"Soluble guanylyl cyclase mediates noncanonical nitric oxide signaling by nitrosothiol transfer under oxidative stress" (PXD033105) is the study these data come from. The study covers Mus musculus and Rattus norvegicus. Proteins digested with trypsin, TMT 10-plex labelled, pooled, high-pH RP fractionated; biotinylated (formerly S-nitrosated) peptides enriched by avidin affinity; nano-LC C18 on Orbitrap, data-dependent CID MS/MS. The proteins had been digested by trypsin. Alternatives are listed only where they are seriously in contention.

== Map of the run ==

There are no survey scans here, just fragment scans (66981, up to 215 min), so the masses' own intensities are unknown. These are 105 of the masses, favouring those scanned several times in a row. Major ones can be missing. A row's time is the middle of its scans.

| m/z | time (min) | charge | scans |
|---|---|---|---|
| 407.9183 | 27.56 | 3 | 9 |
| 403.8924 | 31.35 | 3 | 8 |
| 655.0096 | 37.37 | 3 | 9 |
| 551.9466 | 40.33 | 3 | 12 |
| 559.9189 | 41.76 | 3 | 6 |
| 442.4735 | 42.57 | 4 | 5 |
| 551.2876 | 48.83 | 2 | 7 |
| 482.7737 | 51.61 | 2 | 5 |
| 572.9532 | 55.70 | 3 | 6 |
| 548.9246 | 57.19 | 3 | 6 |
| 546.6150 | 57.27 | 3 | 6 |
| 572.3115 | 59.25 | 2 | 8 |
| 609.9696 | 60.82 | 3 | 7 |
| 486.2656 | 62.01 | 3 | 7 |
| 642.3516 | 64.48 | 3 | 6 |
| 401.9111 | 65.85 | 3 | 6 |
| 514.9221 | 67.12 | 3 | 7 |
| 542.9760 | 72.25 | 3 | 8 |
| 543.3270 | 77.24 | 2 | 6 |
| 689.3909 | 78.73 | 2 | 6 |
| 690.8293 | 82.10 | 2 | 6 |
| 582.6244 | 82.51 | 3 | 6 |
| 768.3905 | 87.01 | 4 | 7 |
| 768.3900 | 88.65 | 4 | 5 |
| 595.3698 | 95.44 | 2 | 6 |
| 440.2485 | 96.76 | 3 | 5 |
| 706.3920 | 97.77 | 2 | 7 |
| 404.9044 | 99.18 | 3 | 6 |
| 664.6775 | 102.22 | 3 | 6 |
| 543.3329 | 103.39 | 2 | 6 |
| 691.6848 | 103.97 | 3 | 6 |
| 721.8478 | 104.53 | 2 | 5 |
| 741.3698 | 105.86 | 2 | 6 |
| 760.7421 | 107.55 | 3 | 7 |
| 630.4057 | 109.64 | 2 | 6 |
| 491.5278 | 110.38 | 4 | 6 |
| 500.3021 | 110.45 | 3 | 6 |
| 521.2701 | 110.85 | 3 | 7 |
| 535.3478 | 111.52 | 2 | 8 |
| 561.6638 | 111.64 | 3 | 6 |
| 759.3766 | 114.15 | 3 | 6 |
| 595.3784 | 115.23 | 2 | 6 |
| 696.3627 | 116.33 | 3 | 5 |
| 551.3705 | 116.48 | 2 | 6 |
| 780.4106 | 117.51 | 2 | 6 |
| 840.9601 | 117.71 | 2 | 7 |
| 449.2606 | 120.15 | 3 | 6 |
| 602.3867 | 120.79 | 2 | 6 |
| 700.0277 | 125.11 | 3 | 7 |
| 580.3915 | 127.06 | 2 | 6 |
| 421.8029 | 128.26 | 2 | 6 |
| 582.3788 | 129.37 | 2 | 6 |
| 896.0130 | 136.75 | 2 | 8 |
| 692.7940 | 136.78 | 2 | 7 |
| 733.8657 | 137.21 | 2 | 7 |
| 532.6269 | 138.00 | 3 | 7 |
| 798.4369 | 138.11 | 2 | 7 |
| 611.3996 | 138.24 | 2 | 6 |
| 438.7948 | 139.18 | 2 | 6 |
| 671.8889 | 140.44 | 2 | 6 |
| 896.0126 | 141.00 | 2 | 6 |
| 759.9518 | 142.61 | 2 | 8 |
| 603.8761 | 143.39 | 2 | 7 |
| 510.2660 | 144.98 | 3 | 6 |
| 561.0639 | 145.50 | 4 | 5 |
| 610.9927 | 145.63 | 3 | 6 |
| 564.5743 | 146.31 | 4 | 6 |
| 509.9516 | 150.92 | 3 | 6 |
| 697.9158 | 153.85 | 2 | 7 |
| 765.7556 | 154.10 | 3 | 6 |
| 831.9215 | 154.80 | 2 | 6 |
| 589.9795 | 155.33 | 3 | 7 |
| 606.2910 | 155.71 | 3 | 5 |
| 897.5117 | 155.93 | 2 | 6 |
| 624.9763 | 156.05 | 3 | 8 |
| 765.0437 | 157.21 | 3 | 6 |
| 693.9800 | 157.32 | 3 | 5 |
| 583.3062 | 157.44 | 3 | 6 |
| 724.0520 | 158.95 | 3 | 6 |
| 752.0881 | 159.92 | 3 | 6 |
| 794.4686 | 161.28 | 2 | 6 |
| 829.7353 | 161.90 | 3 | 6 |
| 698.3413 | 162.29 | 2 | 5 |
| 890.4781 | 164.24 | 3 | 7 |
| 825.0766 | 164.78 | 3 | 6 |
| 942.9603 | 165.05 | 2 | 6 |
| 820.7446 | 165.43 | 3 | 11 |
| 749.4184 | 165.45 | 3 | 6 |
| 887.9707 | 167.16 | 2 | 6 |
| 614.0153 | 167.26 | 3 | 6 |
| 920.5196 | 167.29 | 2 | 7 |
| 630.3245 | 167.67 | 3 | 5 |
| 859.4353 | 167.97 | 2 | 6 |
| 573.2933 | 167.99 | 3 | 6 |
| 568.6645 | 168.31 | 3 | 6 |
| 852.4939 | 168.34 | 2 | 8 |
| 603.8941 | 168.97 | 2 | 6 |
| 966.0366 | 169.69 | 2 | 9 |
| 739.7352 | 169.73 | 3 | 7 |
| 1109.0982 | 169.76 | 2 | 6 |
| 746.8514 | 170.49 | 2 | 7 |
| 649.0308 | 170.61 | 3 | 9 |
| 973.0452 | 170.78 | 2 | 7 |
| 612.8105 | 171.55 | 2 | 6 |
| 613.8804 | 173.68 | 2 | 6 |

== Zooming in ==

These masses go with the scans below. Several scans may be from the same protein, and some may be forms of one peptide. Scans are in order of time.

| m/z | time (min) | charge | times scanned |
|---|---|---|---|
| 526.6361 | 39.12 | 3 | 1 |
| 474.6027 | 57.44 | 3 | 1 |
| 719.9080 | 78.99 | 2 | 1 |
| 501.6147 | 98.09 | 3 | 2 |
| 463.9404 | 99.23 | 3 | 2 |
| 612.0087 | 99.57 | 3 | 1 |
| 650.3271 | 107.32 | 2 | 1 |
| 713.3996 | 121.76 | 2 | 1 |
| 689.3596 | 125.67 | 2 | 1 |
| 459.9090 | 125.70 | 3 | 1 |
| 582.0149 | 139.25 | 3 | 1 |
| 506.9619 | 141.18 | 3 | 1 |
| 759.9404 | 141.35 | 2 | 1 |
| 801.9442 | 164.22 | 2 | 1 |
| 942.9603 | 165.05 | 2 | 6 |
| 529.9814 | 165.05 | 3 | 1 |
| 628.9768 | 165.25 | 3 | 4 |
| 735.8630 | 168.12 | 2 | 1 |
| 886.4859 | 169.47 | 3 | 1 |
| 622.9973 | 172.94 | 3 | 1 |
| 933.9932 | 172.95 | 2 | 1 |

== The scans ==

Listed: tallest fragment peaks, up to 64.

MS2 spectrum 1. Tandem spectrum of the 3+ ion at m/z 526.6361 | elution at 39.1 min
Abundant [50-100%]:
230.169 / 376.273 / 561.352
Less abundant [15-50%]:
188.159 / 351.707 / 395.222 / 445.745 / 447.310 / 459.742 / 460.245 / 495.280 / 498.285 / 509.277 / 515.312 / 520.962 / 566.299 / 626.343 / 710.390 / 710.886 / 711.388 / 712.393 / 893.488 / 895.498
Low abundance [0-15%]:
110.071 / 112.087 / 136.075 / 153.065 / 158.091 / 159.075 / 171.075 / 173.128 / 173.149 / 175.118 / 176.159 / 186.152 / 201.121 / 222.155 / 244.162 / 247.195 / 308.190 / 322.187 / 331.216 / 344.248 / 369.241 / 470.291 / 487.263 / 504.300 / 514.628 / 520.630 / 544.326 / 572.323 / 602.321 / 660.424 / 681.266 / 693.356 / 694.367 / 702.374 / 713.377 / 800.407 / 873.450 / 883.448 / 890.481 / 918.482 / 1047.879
Call: (+229.16)-REQSSTVNAK(+229.16) (confidence 99%)
Peak labels: 112.087 -> imm. R-NH3, 173.128 -> int. TV-CO, 201.121 -> int. TV, 230.169 -> whole tag, 322.187 -> b_3²⁺, 376.273 -> y_1, 447.310 -> y_2, 459.742 -> b_6²⁺, 460.245 -> b_6²⁺ 13C, 498.285 -> b_2-NH3, 509.277 -> b_7²⁺, 515.312 -> b_2, 520.630 -> parent-H2O³⁺, 520.962 -> parent-NH3³⁺, 544.326 -> y_3-NH3, 561.352 -> y_3, 566.299 -> b_8²⁺, 626.343 -> b_3-NH3, 660.424 -> y_4, 712.393 -> b_4-H2O, 713.377 -> b_4-NH3, 800.407 -> b_5-NH3, 890.481 -> a_6, 918.482 -> b_6

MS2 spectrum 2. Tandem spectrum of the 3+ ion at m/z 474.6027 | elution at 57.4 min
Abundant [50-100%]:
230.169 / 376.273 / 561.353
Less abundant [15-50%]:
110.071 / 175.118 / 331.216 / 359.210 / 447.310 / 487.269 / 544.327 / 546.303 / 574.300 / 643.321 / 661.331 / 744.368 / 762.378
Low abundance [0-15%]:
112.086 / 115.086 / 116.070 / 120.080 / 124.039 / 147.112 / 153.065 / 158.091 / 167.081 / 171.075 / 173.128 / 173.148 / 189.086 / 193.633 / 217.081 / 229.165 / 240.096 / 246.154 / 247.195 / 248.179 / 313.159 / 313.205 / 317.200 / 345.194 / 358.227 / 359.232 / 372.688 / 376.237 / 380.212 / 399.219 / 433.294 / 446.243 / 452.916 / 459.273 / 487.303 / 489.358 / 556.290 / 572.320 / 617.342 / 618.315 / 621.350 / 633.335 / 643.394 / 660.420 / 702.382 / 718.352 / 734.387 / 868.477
Compared with scan 1, this peptide measures about 156.10 Da lighter. Recurring here: that scan's y_1, y_2, y_3 and y_4. Shifted by that mass: that scan's b_2 to 359.210 (b_1 here), b_6 to 762.378 (b_5 here).
Call: (+229.16)-EQSSTVNAK(+229.16) (confidence 99%)
Peak labels: 171.075 -> int. ST-H2O, 189.086 -> int. ST, 230.169 -> whole tag, 331.216 -> a_1, 359.210 -> b_1, 376.273 -> y_1, 447.310 -> y_2, 459.273 -> a_2, 487.269 -> b_2, 544.327 -> y_3-NH3, 546.303 -> a_3, 556.290 -> b_3-H2O, 561.353 -> y_3, 574.300 -> b_3, 633.335 -> a_4, 643.321 -> b_4-H2O, 643.394 -> y_4-NH3, 660.420 -> y_4, 661.331 -> b_4, 734.387 -> a_5, 744.368 -> b_5-H2O, 762.378 -> b_5

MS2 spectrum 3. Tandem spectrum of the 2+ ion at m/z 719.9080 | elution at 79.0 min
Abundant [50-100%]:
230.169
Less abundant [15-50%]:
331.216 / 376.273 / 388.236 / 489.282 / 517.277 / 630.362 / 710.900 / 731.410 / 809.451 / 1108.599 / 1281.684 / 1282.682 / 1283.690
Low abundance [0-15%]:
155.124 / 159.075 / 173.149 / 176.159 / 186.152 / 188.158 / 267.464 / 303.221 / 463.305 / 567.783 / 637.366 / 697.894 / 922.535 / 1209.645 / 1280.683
Call: (+229.16)-TGEITASSSK(+229.16) (confidence 99%)
Peak labels: 159.075 -> int. AS, 230.169 -> whole tag, 303.221 -> a_1, 331.216 -> b_1, 376.273 -> y_1, 388.236 -> b_2, 463.305 -> y_2, 489.282 -> a_3, 517.277 -> b_3, 630.362 -> b_4, 637.366 -> y_4, 710.900 -> parent-H2O²⁺, 731.410 -> b_5, 809.451 -> y_6, 922.535 -> y_7, 1108.599 -> y_9

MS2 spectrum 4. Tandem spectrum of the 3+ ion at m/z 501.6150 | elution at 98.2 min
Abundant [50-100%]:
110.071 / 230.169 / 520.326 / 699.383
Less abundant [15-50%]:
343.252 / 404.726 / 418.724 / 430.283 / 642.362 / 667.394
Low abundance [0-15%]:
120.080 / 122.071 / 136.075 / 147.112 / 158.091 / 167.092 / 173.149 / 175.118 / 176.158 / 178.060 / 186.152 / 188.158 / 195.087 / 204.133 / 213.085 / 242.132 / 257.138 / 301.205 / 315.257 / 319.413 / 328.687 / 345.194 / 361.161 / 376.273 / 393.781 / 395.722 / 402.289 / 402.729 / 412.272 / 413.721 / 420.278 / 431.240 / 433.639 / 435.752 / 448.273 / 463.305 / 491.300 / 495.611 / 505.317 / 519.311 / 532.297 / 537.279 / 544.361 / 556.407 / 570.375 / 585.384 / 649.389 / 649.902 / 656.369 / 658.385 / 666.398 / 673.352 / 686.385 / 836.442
Call: (+229.16)-LSPDGHFGSK(+229.16) (confidence 99%)
Peak labels: 110.071 -> imm. H, 120.080 -> imm. F, 167.092 -> int. GH-CO, 195.087 -> int. GH, 213.085 -> int. PD, 230.169 -> whole tag, 315.257 -> a_1, 343.252 -> b_1, 376.273 -> y_1, 402.289 -> a_2, 402.729 -> y_5²⁺, 412.272 -> b_2-H2O, 418.724 -> b_6²⁺, 430.283 -> b_2, 431.240 -> y_6²⁺, 463.305 -> y_2, 495.611 -> parent-H2O³⁺, 520.326 -> y_3, 537.279 -> y_8²⁺, 642.362 -> b_4, 649.389 -> y_4-H2O, 667.394 -> y_4, 699.383 -> b_5, 836.442 -> b_6

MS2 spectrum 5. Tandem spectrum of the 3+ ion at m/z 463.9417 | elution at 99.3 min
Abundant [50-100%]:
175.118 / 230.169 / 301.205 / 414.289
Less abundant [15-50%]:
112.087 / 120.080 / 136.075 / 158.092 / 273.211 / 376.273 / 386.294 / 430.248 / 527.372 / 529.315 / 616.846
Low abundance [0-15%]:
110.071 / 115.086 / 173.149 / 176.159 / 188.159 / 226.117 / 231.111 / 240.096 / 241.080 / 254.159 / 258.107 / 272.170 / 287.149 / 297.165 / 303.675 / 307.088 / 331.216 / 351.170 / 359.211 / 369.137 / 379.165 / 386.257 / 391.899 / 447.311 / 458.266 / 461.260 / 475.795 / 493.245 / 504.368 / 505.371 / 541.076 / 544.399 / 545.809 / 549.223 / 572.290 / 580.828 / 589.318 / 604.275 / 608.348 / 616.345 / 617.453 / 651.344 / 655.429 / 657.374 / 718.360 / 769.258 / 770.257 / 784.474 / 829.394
Call: (+229.16)-ALLQEQFRR (confidence 99%)
Peak labels: 112.087 -> imm. R-NH3, 120.080 -> imm. F, 158.092 -> y_1-NH3, 175.118 -> y_1, 230.169 -> whole tag, 240.096 -> int. QE-H2O, 258.107 -> int. QE, 273.211 -> a_1, 301.205 -> b_1, 303.675 -> y_4²⁺, 331.216 -> y_2, 386.294 -> a_2, 414.289 -> b_2, 458.266 -> parent-NH3³⁺, 461.260 -> y_3-NH3, 527.372 -> b_3, 589.318 -> y_4-NH3, 608.348 -> b_8²⁺, 655.429 -> b_4, 718.360 -> y_5-NH3, 784.474 -> b_5

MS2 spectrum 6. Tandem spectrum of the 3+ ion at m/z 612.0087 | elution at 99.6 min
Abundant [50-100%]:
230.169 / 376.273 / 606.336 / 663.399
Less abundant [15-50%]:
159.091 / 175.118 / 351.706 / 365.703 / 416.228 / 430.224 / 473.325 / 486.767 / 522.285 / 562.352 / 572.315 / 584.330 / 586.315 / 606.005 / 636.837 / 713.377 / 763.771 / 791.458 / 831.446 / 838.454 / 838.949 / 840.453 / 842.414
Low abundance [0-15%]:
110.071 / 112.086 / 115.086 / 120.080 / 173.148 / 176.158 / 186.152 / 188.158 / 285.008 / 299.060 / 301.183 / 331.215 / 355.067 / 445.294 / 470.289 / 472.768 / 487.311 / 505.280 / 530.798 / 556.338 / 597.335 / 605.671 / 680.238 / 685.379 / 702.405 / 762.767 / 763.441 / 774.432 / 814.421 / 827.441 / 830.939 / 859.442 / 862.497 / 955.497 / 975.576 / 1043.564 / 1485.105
Call: (+229.16)-TRNEELAQTWK(+229.16) (confidence 99%)
Peak labels: 112.086 -> imm. R-NH3, 159.091 -> imm. W, 230.169 -> whole tag, 301.183 -> b_3²⁺, 331.215 -> b_1, 365.703 -> b_4²⁺, 376.273 -> y_1, 430.224 -> b_5²⁺, 470.289 -> b_2-NH3, 486.767 -> b_6²⁺, 487.311 -> b_2, 522.285 -> b_7²⁺, 562.352 -> y_2, 584.330 -> b_3-NH3, 586.315 -> b_8²⁺, 606.005 -> parent-H2O³⁺, 606.336 -> parent-NH3³⁺, 636.837 -> b_9²⁺, 663.399 -> y_3, 713.377 -> b_4-NH3, 774.432 -> y_4-NH3, 791.458 -> y_4, 831.446 -> a_5, 842.414 -> b_5-NH3, 859.442 -> b_5, 862.497 -> y_5, 955.497 -> b_6-NH3, 975.576 -> y_6, 1043.564 -> b_7

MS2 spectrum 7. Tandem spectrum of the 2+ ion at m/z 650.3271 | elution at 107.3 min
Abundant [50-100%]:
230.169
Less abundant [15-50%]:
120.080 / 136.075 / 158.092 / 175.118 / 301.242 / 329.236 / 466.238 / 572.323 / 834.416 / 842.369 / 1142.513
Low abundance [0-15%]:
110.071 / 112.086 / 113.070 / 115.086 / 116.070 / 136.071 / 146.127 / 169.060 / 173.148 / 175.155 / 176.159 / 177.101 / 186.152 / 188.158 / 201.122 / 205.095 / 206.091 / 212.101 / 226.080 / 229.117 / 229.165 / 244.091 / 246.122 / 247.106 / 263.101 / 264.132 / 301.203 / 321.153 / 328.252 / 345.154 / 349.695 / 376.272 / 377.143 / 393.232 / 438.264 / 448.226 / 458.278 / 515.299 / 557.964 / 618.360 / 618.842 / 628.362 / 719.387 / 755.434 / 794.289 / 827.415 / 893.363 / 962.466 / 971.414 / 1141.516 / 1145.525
Call: (+229.16)-VEGGFDQYR (confidence 99%)
Peak labels: 112.086 -> imm. R-NH3, 120.080 -> imm. F, 136.075 -> imm. Y, 158.092 -> y_1-NH3, 175.118 -> y_1, 177.101 -> int. GF-CO, 205.095 -> int. GF, 230.169 -> whole tag, 244.091 -> int. DQ, 263.101 -> int. FD, 301.242 -> a_1, 321.153 -> y_2-NH3, 329.236 -> b_1, 377.143 -> int. GGFD, 448.226 -> y_3-H2O, 458.278 -> b_2, 466.238 -> y_3, 515.299 -> b_3, 572.323 -> b_4, 719.387 -> b_5, 834.416 -> b_6, 842.369 -> y_7, 962.466 -> b_7, 971.414 -> y_8

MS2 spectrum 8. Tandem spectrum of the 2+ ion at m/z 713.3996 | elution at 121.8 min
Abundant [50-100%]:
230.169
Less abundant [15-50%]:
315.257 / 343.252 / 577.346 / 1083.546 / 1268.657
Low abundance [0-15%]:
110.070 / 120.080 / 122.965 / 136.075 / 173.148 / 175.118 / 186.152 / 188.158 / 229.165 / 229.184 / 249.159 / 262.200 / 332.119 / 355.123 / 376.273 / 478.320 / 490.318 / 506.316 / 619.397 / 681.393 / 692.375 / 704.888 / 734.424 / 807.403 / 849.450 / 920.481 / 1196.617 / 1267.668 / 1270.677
Call: (+229.16)-IYIDDSNK(+229.16) (confidence 99%)
Peak labels: 136.075 -> imm. Y, 230.169 -> whole tag, 315.257 -> a_1, 343.252 -> b_1, 376.273 -> y_1, 478.320 -> a_2, 490.318 -> y_2, 506.316 -> b_2, 577.346 -> y_3, 619.397 -> b_3, 692.375 -> y_4, 704.888 -> parent-NH3²⁺, 734.424 -> b_4, 807.403 -> y_5, 849.450 -> b_5, 920.481 -> y_6, 1083.546 -> y_7

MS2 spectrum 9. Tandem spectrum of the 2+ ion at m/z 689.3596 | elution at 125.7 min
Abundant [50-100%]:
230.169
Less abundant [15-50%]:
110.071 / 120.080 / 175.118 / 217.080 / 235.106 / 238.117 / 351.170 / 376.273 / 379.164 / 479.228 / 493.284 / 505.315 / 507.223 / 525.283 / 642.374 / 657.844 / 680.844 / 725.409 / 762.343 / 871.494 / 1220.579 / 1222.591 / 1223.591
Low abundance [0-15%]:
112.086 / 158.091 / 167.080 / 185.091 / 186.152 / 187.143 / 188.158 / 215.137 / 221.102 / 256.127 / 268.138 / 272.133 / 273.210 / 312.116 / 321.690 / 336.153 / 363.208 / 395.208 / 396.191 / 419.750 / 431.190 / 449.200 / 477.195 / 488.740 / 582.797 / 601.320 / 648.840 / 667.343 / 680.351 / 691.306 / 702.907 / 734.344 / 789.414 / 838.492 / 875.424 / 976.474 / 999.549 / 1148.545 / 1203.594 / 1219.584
Call: (+229.16)-C(+45.99)QPSAITLNR (confidence 99%)
Peak labels: 112.086 -> imm. R-NH3, 158.091 -> y_1-NH3, 175.118 -> y_1, 230.169 -> whole tag, 238.117 -> int. PSA-H2O, 256.127 -> int. PSA, 272.133 -> y_2-NH3, 351.170 -> a_1, 379.164 -> b_1, 479.228 -> a_2, 507.223 -> b_2, 680.351 -> parent-H2O²⁺, 680.844 -> parent-NH3²⁺, 691.306 -> b_4, 734.344 -> a_5, 762.343 -> b_5, 871.494 -> y_8, 875.424 -> b_6, 976.474 -> b_7, 999.549 -> y_9, 1203.594 -> b_9

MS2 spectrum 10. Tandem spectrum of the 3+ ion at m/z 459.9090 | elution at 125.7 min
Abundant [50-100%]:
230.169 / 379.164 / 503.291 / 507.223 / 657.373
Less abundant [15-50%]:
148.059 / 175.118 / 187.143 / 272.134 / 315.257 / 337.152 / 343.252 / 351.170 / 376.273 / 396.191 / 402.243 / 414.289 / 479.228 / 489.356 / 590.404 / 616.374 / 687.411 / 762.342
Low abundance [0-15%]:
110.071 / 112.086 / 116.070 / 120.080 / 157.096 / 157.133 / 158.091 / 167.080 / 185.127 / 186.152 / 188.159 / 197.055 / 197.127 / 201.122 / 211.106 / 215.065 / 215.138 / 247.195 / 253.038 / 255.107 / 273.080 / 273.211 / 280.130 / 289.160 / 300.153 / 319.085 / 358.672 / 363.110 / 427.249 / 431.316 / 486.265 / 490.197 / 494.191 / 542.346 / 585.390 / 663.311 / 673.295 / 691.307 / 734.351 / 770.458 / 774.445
The same neutral mass as scan 9, at another charge and at about the same time. Recurring here: that scan's b_1, b_2, b_4, b_5 and y_1.
Call: (+229.16)-C(+45.99)QPSAITLNR (confidence 99%)
Peak labels: 112.086 -> imm. R-NH3, 157.133 -> int. AI-CO, 158.091 -> y_1-NH3, 175.118 -> y_1, 185.127 -> int. AI, 187.143 -> int. IT-CO, 197.127 -> int. IT-H2O, 215.138 -> int. IT, 230.169 -> whole tag, 272.134 -> y_2-NH3, 289.160 -> y_2, 351.170 -> a_1, 379.164 -> b_1, 402.243 -> y_3, 427.249 -> y_8-H2O²⁺, 479.228 -> a_2, 486.265 -> y_4-NH3, 490.197 -> b_2-NH3, 503.291 -> y_4, 507.223 -> b_2, 616.374 -> y_5, 663.311 -> a_4, 673.295 -> b_4-H2O, 687.411 -> y_6, 691.307 -> b_4, 734.351 -> a_5, 762.342 -> b_5, 774.445 -> y_7

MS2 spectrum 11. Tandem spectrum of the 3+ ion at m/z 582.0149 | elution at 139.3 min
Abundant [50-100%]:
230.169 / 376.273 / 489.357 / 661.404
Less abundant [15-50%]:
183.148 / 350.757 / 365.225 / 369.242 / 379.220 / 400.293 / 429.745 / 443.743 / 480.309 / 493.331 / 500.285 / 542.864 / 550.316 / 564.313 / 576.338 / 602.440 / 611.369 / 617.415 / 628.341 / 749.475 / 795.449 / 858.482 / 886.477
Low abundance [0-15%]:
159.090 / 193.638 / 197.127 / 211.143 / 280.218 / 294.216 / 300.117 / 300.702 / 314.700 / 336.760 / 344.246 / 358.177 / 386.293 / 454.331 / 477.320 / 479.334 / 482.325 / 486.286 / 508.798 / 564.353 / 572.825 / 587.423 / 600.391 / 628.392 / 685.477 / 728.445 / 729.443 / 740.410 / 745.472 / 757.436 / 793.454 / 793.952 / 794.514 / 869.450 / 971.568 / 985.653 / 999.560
Call: (+229.16)-RLEEELQQLK(+229.16) (confidence 99%)
Peak labels: 193.638 -> b_1²⁺, 230.169 -> whole tag, 314.700 -> b_3²⁺, 376.273 -> y_1, 379.220 -> b_4²⁺, 443.743 -> b_5²⁺, 482.325 -> b_2-NH3, 489.357 -> y_2, 500.285 -> b_6²⁺, 564.313 -> b_7²⁺, 576.338 -> parent-NH3³⁺, 600.391 -> y_3-NH3, 611.369 -> b_3-NH3, 617.415 -> y_3, 628.341 -> b_8²⁺, 628.392 -> b_3, 728.445 -> y_4-NH3, 729.443 -> a_4, 740.410 -> b_4-NH3, 745.472 -> y_4, 757.436 -> b_4, 858.482 -> a_5, 869.450 -> b_5-NH3, 886.477 -> b_5, 971.568 -> a_6, 999.560 -> b_6

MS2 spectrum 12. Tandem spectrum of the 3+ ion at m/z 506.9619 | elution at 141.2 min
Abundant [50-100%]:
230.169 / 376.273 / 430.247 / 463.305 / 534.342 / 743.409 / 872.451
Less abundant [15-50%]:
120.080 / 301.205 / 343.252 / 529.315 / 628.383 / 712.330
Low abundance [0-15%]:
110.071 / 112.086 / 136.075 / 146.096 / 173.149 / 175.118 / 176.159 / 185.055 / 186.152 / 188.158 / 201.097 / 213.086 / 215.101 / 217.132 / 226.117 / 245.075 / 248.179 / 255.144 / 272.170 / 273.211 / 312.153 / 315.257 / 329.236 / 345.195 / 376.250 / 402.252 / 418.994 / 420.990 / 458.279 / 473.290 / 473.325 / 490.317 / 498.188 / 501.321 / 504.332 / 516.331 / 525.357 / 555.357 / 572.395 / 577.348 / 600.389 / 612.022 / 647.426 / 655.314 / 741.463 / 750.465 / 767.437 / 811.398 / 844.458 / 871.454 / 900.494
Call: (+229.16)-AEVVDEIASK(+229.16) (confidence 99%)
Peak labels: 215.101 -> int. VD, 230.169 -> whole tag, 245.075 -> int. DE, 273.211 -> a_1, 301.205 -> b_1, 376.273 -> y_1, 402.252 -> a_2, 430.247 -> b_2, 463.305 -> y_2, 501.321 -> a_3, 516.331 -> y_3-H2O, 529.315 -> b_3, 534.342 -> y_3, 600.389 -> a_4, 628.383 -> b_4, 647.426 -> y_4, 743.409 -> b_5, 844.458 -> a_6, 872.451 -> b_6

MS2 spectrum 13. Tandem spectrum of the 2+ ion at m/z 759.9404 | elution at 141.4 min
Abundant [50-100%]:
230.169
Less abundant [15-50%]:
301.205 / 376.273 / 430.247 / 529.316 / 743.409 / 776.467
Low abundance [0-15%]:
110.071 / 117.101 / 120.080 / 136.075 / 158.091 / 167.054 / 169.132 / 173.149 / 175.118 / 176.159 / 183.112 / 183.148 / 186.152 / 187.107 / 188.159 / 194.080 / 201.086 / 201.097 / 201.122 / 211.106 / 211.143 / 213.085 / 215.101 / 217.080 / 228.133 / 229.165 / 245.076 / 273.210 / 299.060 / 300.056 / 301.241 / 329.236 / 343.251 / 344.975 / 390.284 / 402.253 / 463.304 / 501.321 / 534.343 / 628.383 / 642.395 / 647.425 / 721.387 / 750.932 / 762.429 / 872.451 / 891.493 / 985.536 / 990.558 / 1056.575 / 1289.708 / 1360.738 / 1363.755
Same neutral mass as scan 12, at another charge and at about the same time. Shared peaks include scan 12's b_3, b_4, b_5, b_6, y_1, y_2, y_3 and y_4.
Call: (+229.16)-AEVVDEIASK(+229.16) (confidence 99%)
Peak labels: 187.107 -> int. VD-CO, 215.101 -> int. VD, 217.080 -> int. DE-CO, 230.169 -> whole tag, 245.076 -> int. DE, 273.210 -> a_1, 301.205 -> b_1, 376.273 -> y_1, 402.253 -> a_2, 430.247 -> b_2, 463.304 -> y_2, 501.321 -> a_3, 529.316 -> b_3, 534.343 -> y_3, 628.383 -> b_4, 647.425 -> y_4, 743.409 -> b_5, 750.932 -> parent-H2O²⁺, 776.467 -> y_5, 872.451 -> b_6, 891.493 -> y_6, 985.536 -> b_7, 990.558 -> y_7, 1056.575 -> b_8

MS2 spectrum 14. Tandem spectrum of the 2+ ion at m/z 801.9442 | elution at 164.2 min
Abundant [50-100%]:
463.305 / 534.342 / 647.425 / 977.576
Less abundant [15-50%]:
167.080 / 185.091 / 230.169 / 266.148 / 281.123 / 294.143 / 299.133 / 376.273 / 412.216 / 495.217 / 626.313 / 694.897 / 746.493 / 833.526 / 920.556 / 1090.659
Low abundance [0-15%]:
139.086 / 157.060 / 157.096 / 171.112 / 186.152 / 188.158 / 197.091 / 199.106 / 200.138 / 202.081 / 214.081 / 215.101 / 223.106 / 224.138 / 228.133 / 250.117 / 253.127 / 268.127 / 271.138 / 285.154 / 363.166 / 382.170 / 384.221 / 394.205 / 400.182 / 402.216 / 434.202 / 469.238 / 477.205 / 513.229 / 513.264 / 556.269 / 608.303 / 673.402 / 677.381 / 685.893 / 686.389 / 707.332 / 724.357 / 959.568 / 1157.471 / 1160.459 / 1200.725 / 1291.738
Call: (+42.01)-ATPSNLGSSVLASK(+229.16) (confidence 99%)
Peak labels: 157.096 -> int. PS-CO, 167.080 -> int. PS-H2O, 171.112 -> int. LG, 185.091 -> int. PS, 197.091 -> b_2-H2O, 199.106 -> int. TP, 200.138 -> int. NL-CO, 202.081 -> int. SN, 215.101 -> b_2, 228.133 -> int. NL, 230.169 -> whole tag, 281.123 -> int. PSN-H2O, 285.154 -> int. NLG, 294.143 -> b_3-H2O, 299.133 -> int. PSN, 376.273 -> y_1, 400.182 -> int. TPSN, 412.216 -> int. PSNL, 463.305 -> y_2, 469.238 -> int. PSNLG, 495.217 -> b_5-H2O, 513.229 -> b_5, 534.342 -> y_3, 556.269 -> int. PSNLGS, 608.303 -> b_6-H2O, 626.313 -> b_6, 647.425 -> y_4, 685.893 -> y_12-H2O²⁺, 686.389 -> y_12-NH3²⁺, 694.897 -> y_12²⁺, 746.493 -> y_5, 833.526 -> y_6, 920.556 -> y_7, 959.568 -> y_8-H2O, 977.576 -> y_8, 1090.659 -> y_9, 1291.738 -> y_11

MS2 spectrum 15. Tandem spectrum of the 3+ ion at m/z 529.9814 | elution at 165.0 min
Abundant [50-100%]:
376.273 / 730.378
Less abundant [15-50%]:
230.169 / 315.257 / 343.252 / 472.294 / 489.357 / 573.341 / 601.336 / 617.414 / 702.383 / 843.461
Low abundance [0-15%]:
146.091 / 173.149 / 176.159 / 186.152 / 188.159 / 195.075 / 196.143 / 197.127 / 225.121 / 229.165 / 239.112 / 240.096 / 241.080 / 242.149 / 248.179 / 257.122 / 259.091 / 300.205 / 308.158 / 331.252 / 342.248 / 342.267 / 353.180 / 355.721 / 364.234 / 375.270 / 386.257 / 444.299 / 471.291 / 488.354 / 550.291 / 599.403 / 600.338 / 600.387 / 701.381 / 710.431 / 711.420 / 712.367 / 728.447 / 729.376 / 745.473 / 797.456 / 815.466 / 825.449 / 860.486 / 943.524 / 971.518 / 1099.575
Against scan 11, this peptide measures about 156.10 Da lighter. The peaks in common include scan 11's y_1, y_2, y_3 and y_4. Shifted by that mass: that scan's b_3 to 472.294 (b_2 here), b_4 to 601.336 (b_3 here), b_5 to 730.378 (b_4 here), b_6 to 843.461 (b_5 here).
Call: (+229.16)-LEEELQQLK(+229.16) (confidence 99%)
Peak labels: 230.169 -> whole tag, 241.080 -> int. EE-H2O, 242.149 -> int. LQ, 257.122 -> int. QQ, 259.091 -> int. EE, 315.257 -> a_1, 343.252 -> b_1, 376.273 -> y_1, 444.299 -> a_2, 472.294 -> b_2, 489.357 -> y_2, 573.341 -> a_3, 599.403 -> y_3-H2O, 600.387 -> y_3-NH3, 601.336 -> b_3, 617.414 -> y_3, 702.383 -> a_4, 712.367 -> b_4-H2O, 728.447 -> y_4-NH3, 730.378 -> b_4, 745.473 -> y_4, 815.466 -> a_5, 825.449 -> b_5-H2O, 843.461 -> b_5, 943.524 -> a_6, 971.518 -> b_6, 1099.575 -> b_7

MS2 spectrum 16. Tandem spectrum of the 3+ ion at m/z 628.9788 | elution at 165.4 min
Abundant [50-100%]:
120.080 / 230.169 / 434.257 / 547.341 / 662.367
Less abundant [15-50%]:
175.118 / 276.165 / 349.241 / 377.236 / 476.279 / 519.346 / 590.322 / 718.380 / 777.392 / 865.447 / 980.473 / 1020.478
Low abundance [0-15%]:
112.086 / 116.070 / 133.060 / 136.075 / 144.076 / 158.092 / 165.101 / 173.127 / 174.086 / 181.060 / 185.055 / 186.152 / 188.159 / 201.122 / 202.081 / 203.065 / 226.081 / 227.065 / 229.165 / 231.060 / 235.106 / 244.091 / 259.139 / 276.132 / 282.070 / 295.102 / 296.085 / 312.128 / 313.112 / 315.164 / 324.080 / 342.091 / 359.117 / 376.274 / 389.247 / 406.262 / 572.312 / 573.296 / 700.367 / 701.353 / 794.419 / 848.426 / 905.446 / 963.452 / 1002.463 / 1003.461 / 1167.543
Call: (+229.16)-FGIDDQDFQNSLTR (confidence 99%)
Peak labels: 112.086 -> imm. R-NH3, 120.080 -> imm. F, 158.092 -> y_1-NH3, 173.127 -> int. SL-CO, 174.086 -> int. NS-CO, 175.118 -> y_1, 201.122 -> int. SL, 202.081 -> int. NS, 203.065 -> int. DD-CO, 230.169 -> whole tag, 231.060 -> int. DD, 244.091 -> int. DQ, 259.139 -> y_2-NH3, 276.132 -> int. FQ, 276.165 -> y_2, 315.164 -> int. NSL, 349.241 -> a_1, 359.117 -> int. DDQ, 377.236 -> b_1, 389.247 -> y_3, 406.262 -> a_2, 434.257 -> b_2, 476.279 -> y_4, 519.346 -> a_3, 547.341 -> b_3, 572.312 -> y_5-H2O, 573.296 -> y_5-NH3, 590.322 -> y_5, 662.367 -> b_4, 700.367 -> y_6-H2O, 701.353 -> y_6-NH3, 718.380 -> y_6, 777.392 -> b_5, 848.426 -> y_7-NH3, 865.447 -> y_7, 905.446 -> b_6, 963.452 -> y_8-NH3, 980.473 -> y_8, 1002.463 -> b_7-H2O, 1020.478 -> b_7, 1167.543 -> b_8

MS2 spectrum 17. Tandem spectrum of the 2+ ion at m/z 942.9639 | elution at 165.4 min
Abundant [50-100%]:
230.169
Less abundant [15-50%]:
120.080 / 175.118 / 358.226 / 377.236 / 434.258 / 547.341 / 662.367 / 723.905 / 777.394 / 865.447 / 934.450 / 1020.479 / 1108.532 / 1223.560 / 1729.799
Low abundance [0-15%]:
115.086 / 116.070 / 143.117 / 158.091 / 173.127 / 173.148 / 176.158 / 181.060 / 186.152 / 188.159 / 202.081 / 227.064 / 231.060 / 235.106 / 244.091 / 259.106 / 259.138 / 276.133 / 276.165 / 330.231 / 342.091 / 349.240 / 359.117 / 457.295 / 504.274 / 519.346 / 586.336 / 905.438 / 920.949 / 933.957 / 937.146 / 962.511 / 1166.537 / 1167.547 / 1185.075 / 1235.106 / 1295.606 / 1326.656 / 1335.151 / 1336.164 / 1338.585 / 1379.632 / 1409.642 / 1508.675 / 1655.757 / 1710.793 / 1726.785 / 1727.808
Same neutral mass as scan 16, at another charge and at about the same time. The peaks in common include scan 16's b_3, b_4, b_5, b_7, b_8, y_1, y_2 and y_7.
Call: (+229.16)-FGIDDQDFQNSLTR (confidence 99%)
Peak labels: 120.080 -> imm. F, 158.091 -> y_1-NH3, 175.118 -> y_1, 202.081 -> int. NS, 230.169 -> whole tag, 231.060 -> int. DD, 244.091 -> int. DQ, 259.138 -> y_2-NH3, 276.133 -> int. FQ, 276.165 -> y_2, 349.240 -> a_1, 359.117 -> int. DDQ, 377.236 -> b_1, 434.258 -> b_2, 519.346 -> a_3, 547.341 -> b_3, 662.367 -> b_4, 777.394 -> b_5, 865.447 -> y_7, 933.957 -> parent-H2O²⁺, 934.450 -> parent-NH3²⁺, 1020.479 -> b_7, 1108.532 -> y_9, 1167.547 -> b_8, 1223.560 -> y_10, 1295.606 -> b_9, 1338.585 -> y_11, 1409.642 -> b_10, 1710.793 -> b_13

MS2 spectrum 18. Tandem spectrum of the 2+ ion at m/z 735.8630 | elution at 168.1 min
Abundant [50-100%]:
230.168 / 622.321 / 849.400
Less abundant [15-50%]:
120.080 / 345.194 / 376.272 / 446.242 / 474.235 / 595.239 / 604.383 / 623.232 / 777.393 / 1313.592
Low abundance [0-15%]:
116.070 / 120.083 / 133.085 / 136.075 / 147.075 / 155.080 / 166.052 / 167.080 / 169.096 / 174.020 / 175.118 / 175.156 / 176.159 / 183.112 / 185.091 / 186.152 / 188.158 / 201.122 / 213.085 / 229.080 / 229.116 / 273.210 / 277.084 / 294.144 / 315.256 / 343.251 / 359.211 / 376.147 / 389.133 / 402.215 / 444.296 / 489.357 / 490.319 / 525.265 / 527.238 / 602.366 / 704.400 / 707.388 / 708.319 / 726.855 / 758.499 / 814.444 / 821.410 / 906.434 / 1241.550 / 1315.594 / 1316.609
Call: (+229.16)-DEC(+45.99)LLPC(+45.99)K(+229.16) (confidence 99%)
Peak labels: 230.168 -> whole tag, 345.194 -> b_1, 376.272 -> y_1, 446.242 -> a_2, 474.235 -> b_2, 525.265 -> y_2, 595.239 -> a_3, 622.321 -> y_3, 623.232 -> b_3, 726.855 -> parent-H2O²⁺, 849.400 -> b_5

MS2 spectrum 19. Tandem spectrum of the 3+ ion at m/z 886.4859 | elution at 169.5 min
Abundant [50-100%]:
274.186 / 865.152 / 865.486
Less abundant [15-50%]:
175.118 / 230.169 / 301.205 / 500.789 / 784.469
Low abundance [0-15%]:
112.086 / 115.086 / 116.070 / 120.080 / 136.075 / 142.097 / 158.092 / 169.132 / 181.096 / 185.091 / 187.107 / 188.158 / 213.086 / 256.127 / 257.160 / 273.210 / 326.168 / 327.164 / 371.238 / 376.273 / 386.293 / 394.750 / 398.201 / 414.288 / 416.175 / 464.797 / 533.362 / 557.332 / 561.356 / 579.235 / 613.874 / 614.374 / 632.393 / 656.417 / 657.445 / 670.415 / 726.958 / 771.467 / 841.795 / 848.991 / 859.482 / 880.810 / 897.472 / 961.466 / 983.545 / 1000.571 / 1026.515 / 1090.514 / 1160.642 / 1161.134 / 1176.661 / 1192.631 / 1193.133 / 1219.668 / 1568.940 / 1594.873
Call: (+229.16)-ALFARPDLLLLDEPTNM(+15.99)LDVR (confidence 99%)
Peak labels: 112.086 -> imm. R-NH3, 120.080 -> imm. F, 158.092 -> y_1-NH3, 175.118 -> y_1, 185.091 -> int. PD-CO, 213.086 -> int. PD, 230.169 -> whole tag, 257.160 -> y_2-NH3, 273.210 -> a_1, 274.186 -> y_2, 301.205 -> b_1, 326.168 -> int. PDL, 386.293 -> a_2, 394.750 -> b_5²⁺, 414.288 -> b_2, 500.789 -> b_7²⁺, 533.362 -> a_3, 557.332 -> b_8²⁺, 561.356 -> b_3, 613.874 -> b_9²⁺, 614.374 -> b_9²⁺ 13C, 632.393 -> b_4, 670.415 -> b_10²⁺, 726.958 -> b_11²⁺, 771.467 -> b_5-NH3, 784.469 -> b_12²⁺, 848.991 -> b_13²⁺, 865.152 -> parent-CH4SO³⁺, 865.486 -> parent-CH4SO³⁺ 13C, 880.810 -> parent-NH3³⁺, 897.472 -> y_8-CH4SO, 961.466 -> y_8, 983.545 -> b_7-NH3, 1000.571 -> b_7, 1026.515 -> y_9-CH4SO, 1090.514 -> y_9, 1192.631 -> b_19²⁺, 1193.133 -> b_19²⁺ 13C

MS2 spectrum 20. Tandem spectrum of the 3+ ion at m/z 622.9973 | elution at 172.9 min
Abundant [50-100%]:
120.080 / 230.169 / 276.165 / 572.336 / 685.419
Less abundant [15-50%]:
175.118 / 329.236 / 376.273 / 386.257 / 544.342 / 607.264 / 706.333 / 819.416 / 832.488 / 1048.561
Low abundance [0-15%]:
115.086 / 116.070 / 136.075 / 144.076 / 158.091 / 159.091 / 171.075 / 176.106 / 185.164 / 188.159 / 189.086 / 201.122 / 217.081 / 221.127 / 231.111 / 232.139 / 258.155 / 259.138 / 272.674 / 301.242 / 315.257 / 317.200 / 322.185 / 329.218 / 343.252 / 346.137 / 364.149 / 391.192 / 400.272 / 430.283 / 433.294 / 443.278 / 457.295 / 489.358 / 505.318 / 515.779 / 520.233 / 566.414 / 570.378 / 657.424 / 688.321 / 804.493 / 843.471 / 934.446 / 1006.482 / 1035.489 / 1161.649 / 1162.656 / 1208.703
Call: (+229.16)-VGWIFTDLVSEDTR (confidence 99%)
Peak labels: 120.080 -> imm. F, 158.091 -> y_1-NH3, 159.091 -> imm. W, 175.118 -> y_1, 189.086 -> int. TD-CO, 217.081 -> int. TD, 230.169 -> whole tag, 258.155 -> y_2-H2O, 259.138 -> y_2-NH3, 276.165 -> y_2, 301.242 -> a_1, 329.236 -> b_1, 346.137 -> int. FTD-H2O, 364.149 -> int. FTD, 386.257 -> b_2, 391.192 -> y_3, 520.233 -> y_4, 544.342 -> a_3, 572.336 -> b_3, 607.264 -> y_5, 657.424 -> a_4, 685.419 -> b_4, 688.321 -> y_6-H2O, 706.333 -> y_6, 804.493 -> a_5, 819.416 -> y_7, 832.488 -> b_5, 934.446 -> y_8, 1035.489 -> y_9, 1048.561 -> b_7, 1161.649 -> b_8, 1162.656 -> b_8 13C

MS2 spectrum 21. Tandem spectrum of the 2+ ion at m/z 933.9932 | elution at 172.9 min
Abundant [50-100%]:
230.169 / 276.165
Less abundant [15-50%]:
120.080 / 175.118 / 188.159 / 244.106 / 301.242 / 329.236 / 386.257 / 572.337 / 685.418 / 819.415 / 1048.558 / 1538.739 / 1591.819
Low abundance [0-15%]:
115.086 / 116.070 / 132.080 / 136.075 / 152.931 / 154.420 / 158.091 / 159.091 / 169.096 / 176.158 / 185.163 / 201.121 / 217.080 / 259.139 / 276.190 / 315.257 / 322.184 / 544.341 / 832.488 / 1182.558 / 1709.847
Same neutral mass as scan 20, at another charge and at about the same time. Shared peaks include scan 20's b_2, b_3, b_4, b_5, b_7, y_1, y_2 and y_7.
Call: (+229.16)-VGWIFTDLVSEDTR (confidence 99%)
Peak labels: 120.080 -> imm. F, 158.091 -> y_1-NH3, 159.091 -> imm. W, 175.118 -> y_1, 217.080 -> int. TD, 230.169 -> whole tag, 244.106 -> int. GW, 259.139 -> y_2-NH3, 276.165 -> y_2, 301.242 -> a_1, 329.236 -> b_1, 386.257 -> b_2, 544.341 -> a_3, 572.337 -> b_3, 685.418 -> b_4, 819.415 -> y_7, 832.488 -> b_5, 1048.558 -> b_7, 1182.558 -> y_10, 1538.739 -> y_13, 1591.819 -> b_12

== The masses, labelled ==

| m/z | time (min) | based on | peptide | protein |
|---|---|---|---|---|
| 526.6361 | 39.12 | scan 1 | (+229.16)-REQSSTVNAK(+229.16) | Abcf3 |
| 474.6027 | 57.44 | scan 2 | (+229.16)-EQSSTVNAK(+229.16) | Abcf3 |
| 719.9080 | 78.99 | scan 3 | (+229.16)-TGEITASSSK(+229.16) | Nploc4 |
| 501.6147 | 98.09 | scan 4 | (+229.16)-LSPDGHFGSK(+229.16) | Nploc4 |
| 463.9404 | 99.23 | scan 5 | (+229.16)-ALLQEQFRR | Abcf3 |
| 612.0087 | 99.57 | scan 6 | (+229.16)-TRNEELAQTWK(+229.16) | Nploc4 |
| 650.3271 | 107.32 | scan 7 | (+229.16)-VEGGFDQYR | Abcf3 |
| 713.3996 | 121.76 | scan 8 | (+229.16)-IYIDDSNK(+229.16) | Pip4k2a |
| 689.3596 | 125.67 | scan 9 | (+229.16)-C(+45.99)QPSAITLNR | Nploc4 |
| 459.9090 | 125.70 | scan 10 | (+229.16)-C(+45.99)QPSAITLNR | Nploc4 |
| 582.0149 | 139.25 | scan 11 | (+229.16)-RLEEELQQLK(+229.16) | Ckap4 |
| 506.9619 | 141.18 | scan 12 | (+229.16)-AEVVDEIASK(+229.16) | Nploc4 |
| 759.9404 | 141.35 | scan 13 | (+229.16)-AEVVDEIASK(+229.16) | Nploc4 |
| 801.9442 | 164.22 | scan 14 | (+42.01)-ATPSNLGSSVLASK(+229.16) | Pip4k2a |
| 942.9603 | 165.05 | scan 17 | (+229.16)-FGIDDQDFQNSLTR | Pip4k2a |
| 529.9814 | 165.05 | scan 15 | (+229.16)-LEEELQQLK(+229.16) | Ckap4 |
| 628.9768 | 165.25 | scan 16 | (+229.16)-FGIDDQDFQNSLTR | Pip4k2a |
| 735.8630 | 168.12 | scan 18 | (+229.16)-DEC(+45.99)LLPC(+45.99)K(+229.16) | Nploc4 |
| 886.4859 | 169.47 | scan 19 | (+229.16)-ALFARPDLLLLDEPTNM(+15.99)LDVR | Abcf3 |
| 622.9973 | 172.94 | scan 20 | (+229.16)-VGWIFTDLVSEDTR | Nploc4 |
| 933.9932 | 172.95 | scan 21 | (+229.16)-VGWIFTDLVSEDTR | Nploc4 |

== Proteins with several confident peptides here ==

- Scans 1, 2, 5, 7 and 19: 5 peptides of ATP-binding cassette sub-family F member 3 (Abcf3, Q66H39, Rattus norvegicus). These scans cover residues 112-121, 341-361 and 688-705 of its 709 residues.
- Scans 3, 4, 6, 9, 10, 12, 13, 18, 20 and 21: 7 peptides of Nuclear protein localization protein 4 homolog (Nploc4, Q9ES54, Rattus norvegicus). These scans cover residues 53-62, 208-217, 293-302, 308-321, 357-366, 397-404 and 534-544 of its 608 residues.
- Scans 8, 14, 16 and 17: 3 peptides of Phosphatidylinositol 5-phosphate 4-kinase type-2 alpha (Pip4k2a, Q9R0I8, Rattus norvegicus). These scans cover residues 2-15, 105-118 and 245-252 of its 406 residues.
- Scans 11 and 15: 2 peptides of Cytoskeleton-associated protein 4 (Ckap4, Q8BMK4, Mus musculus). These scans cover residues 352-361 of its 575 residues.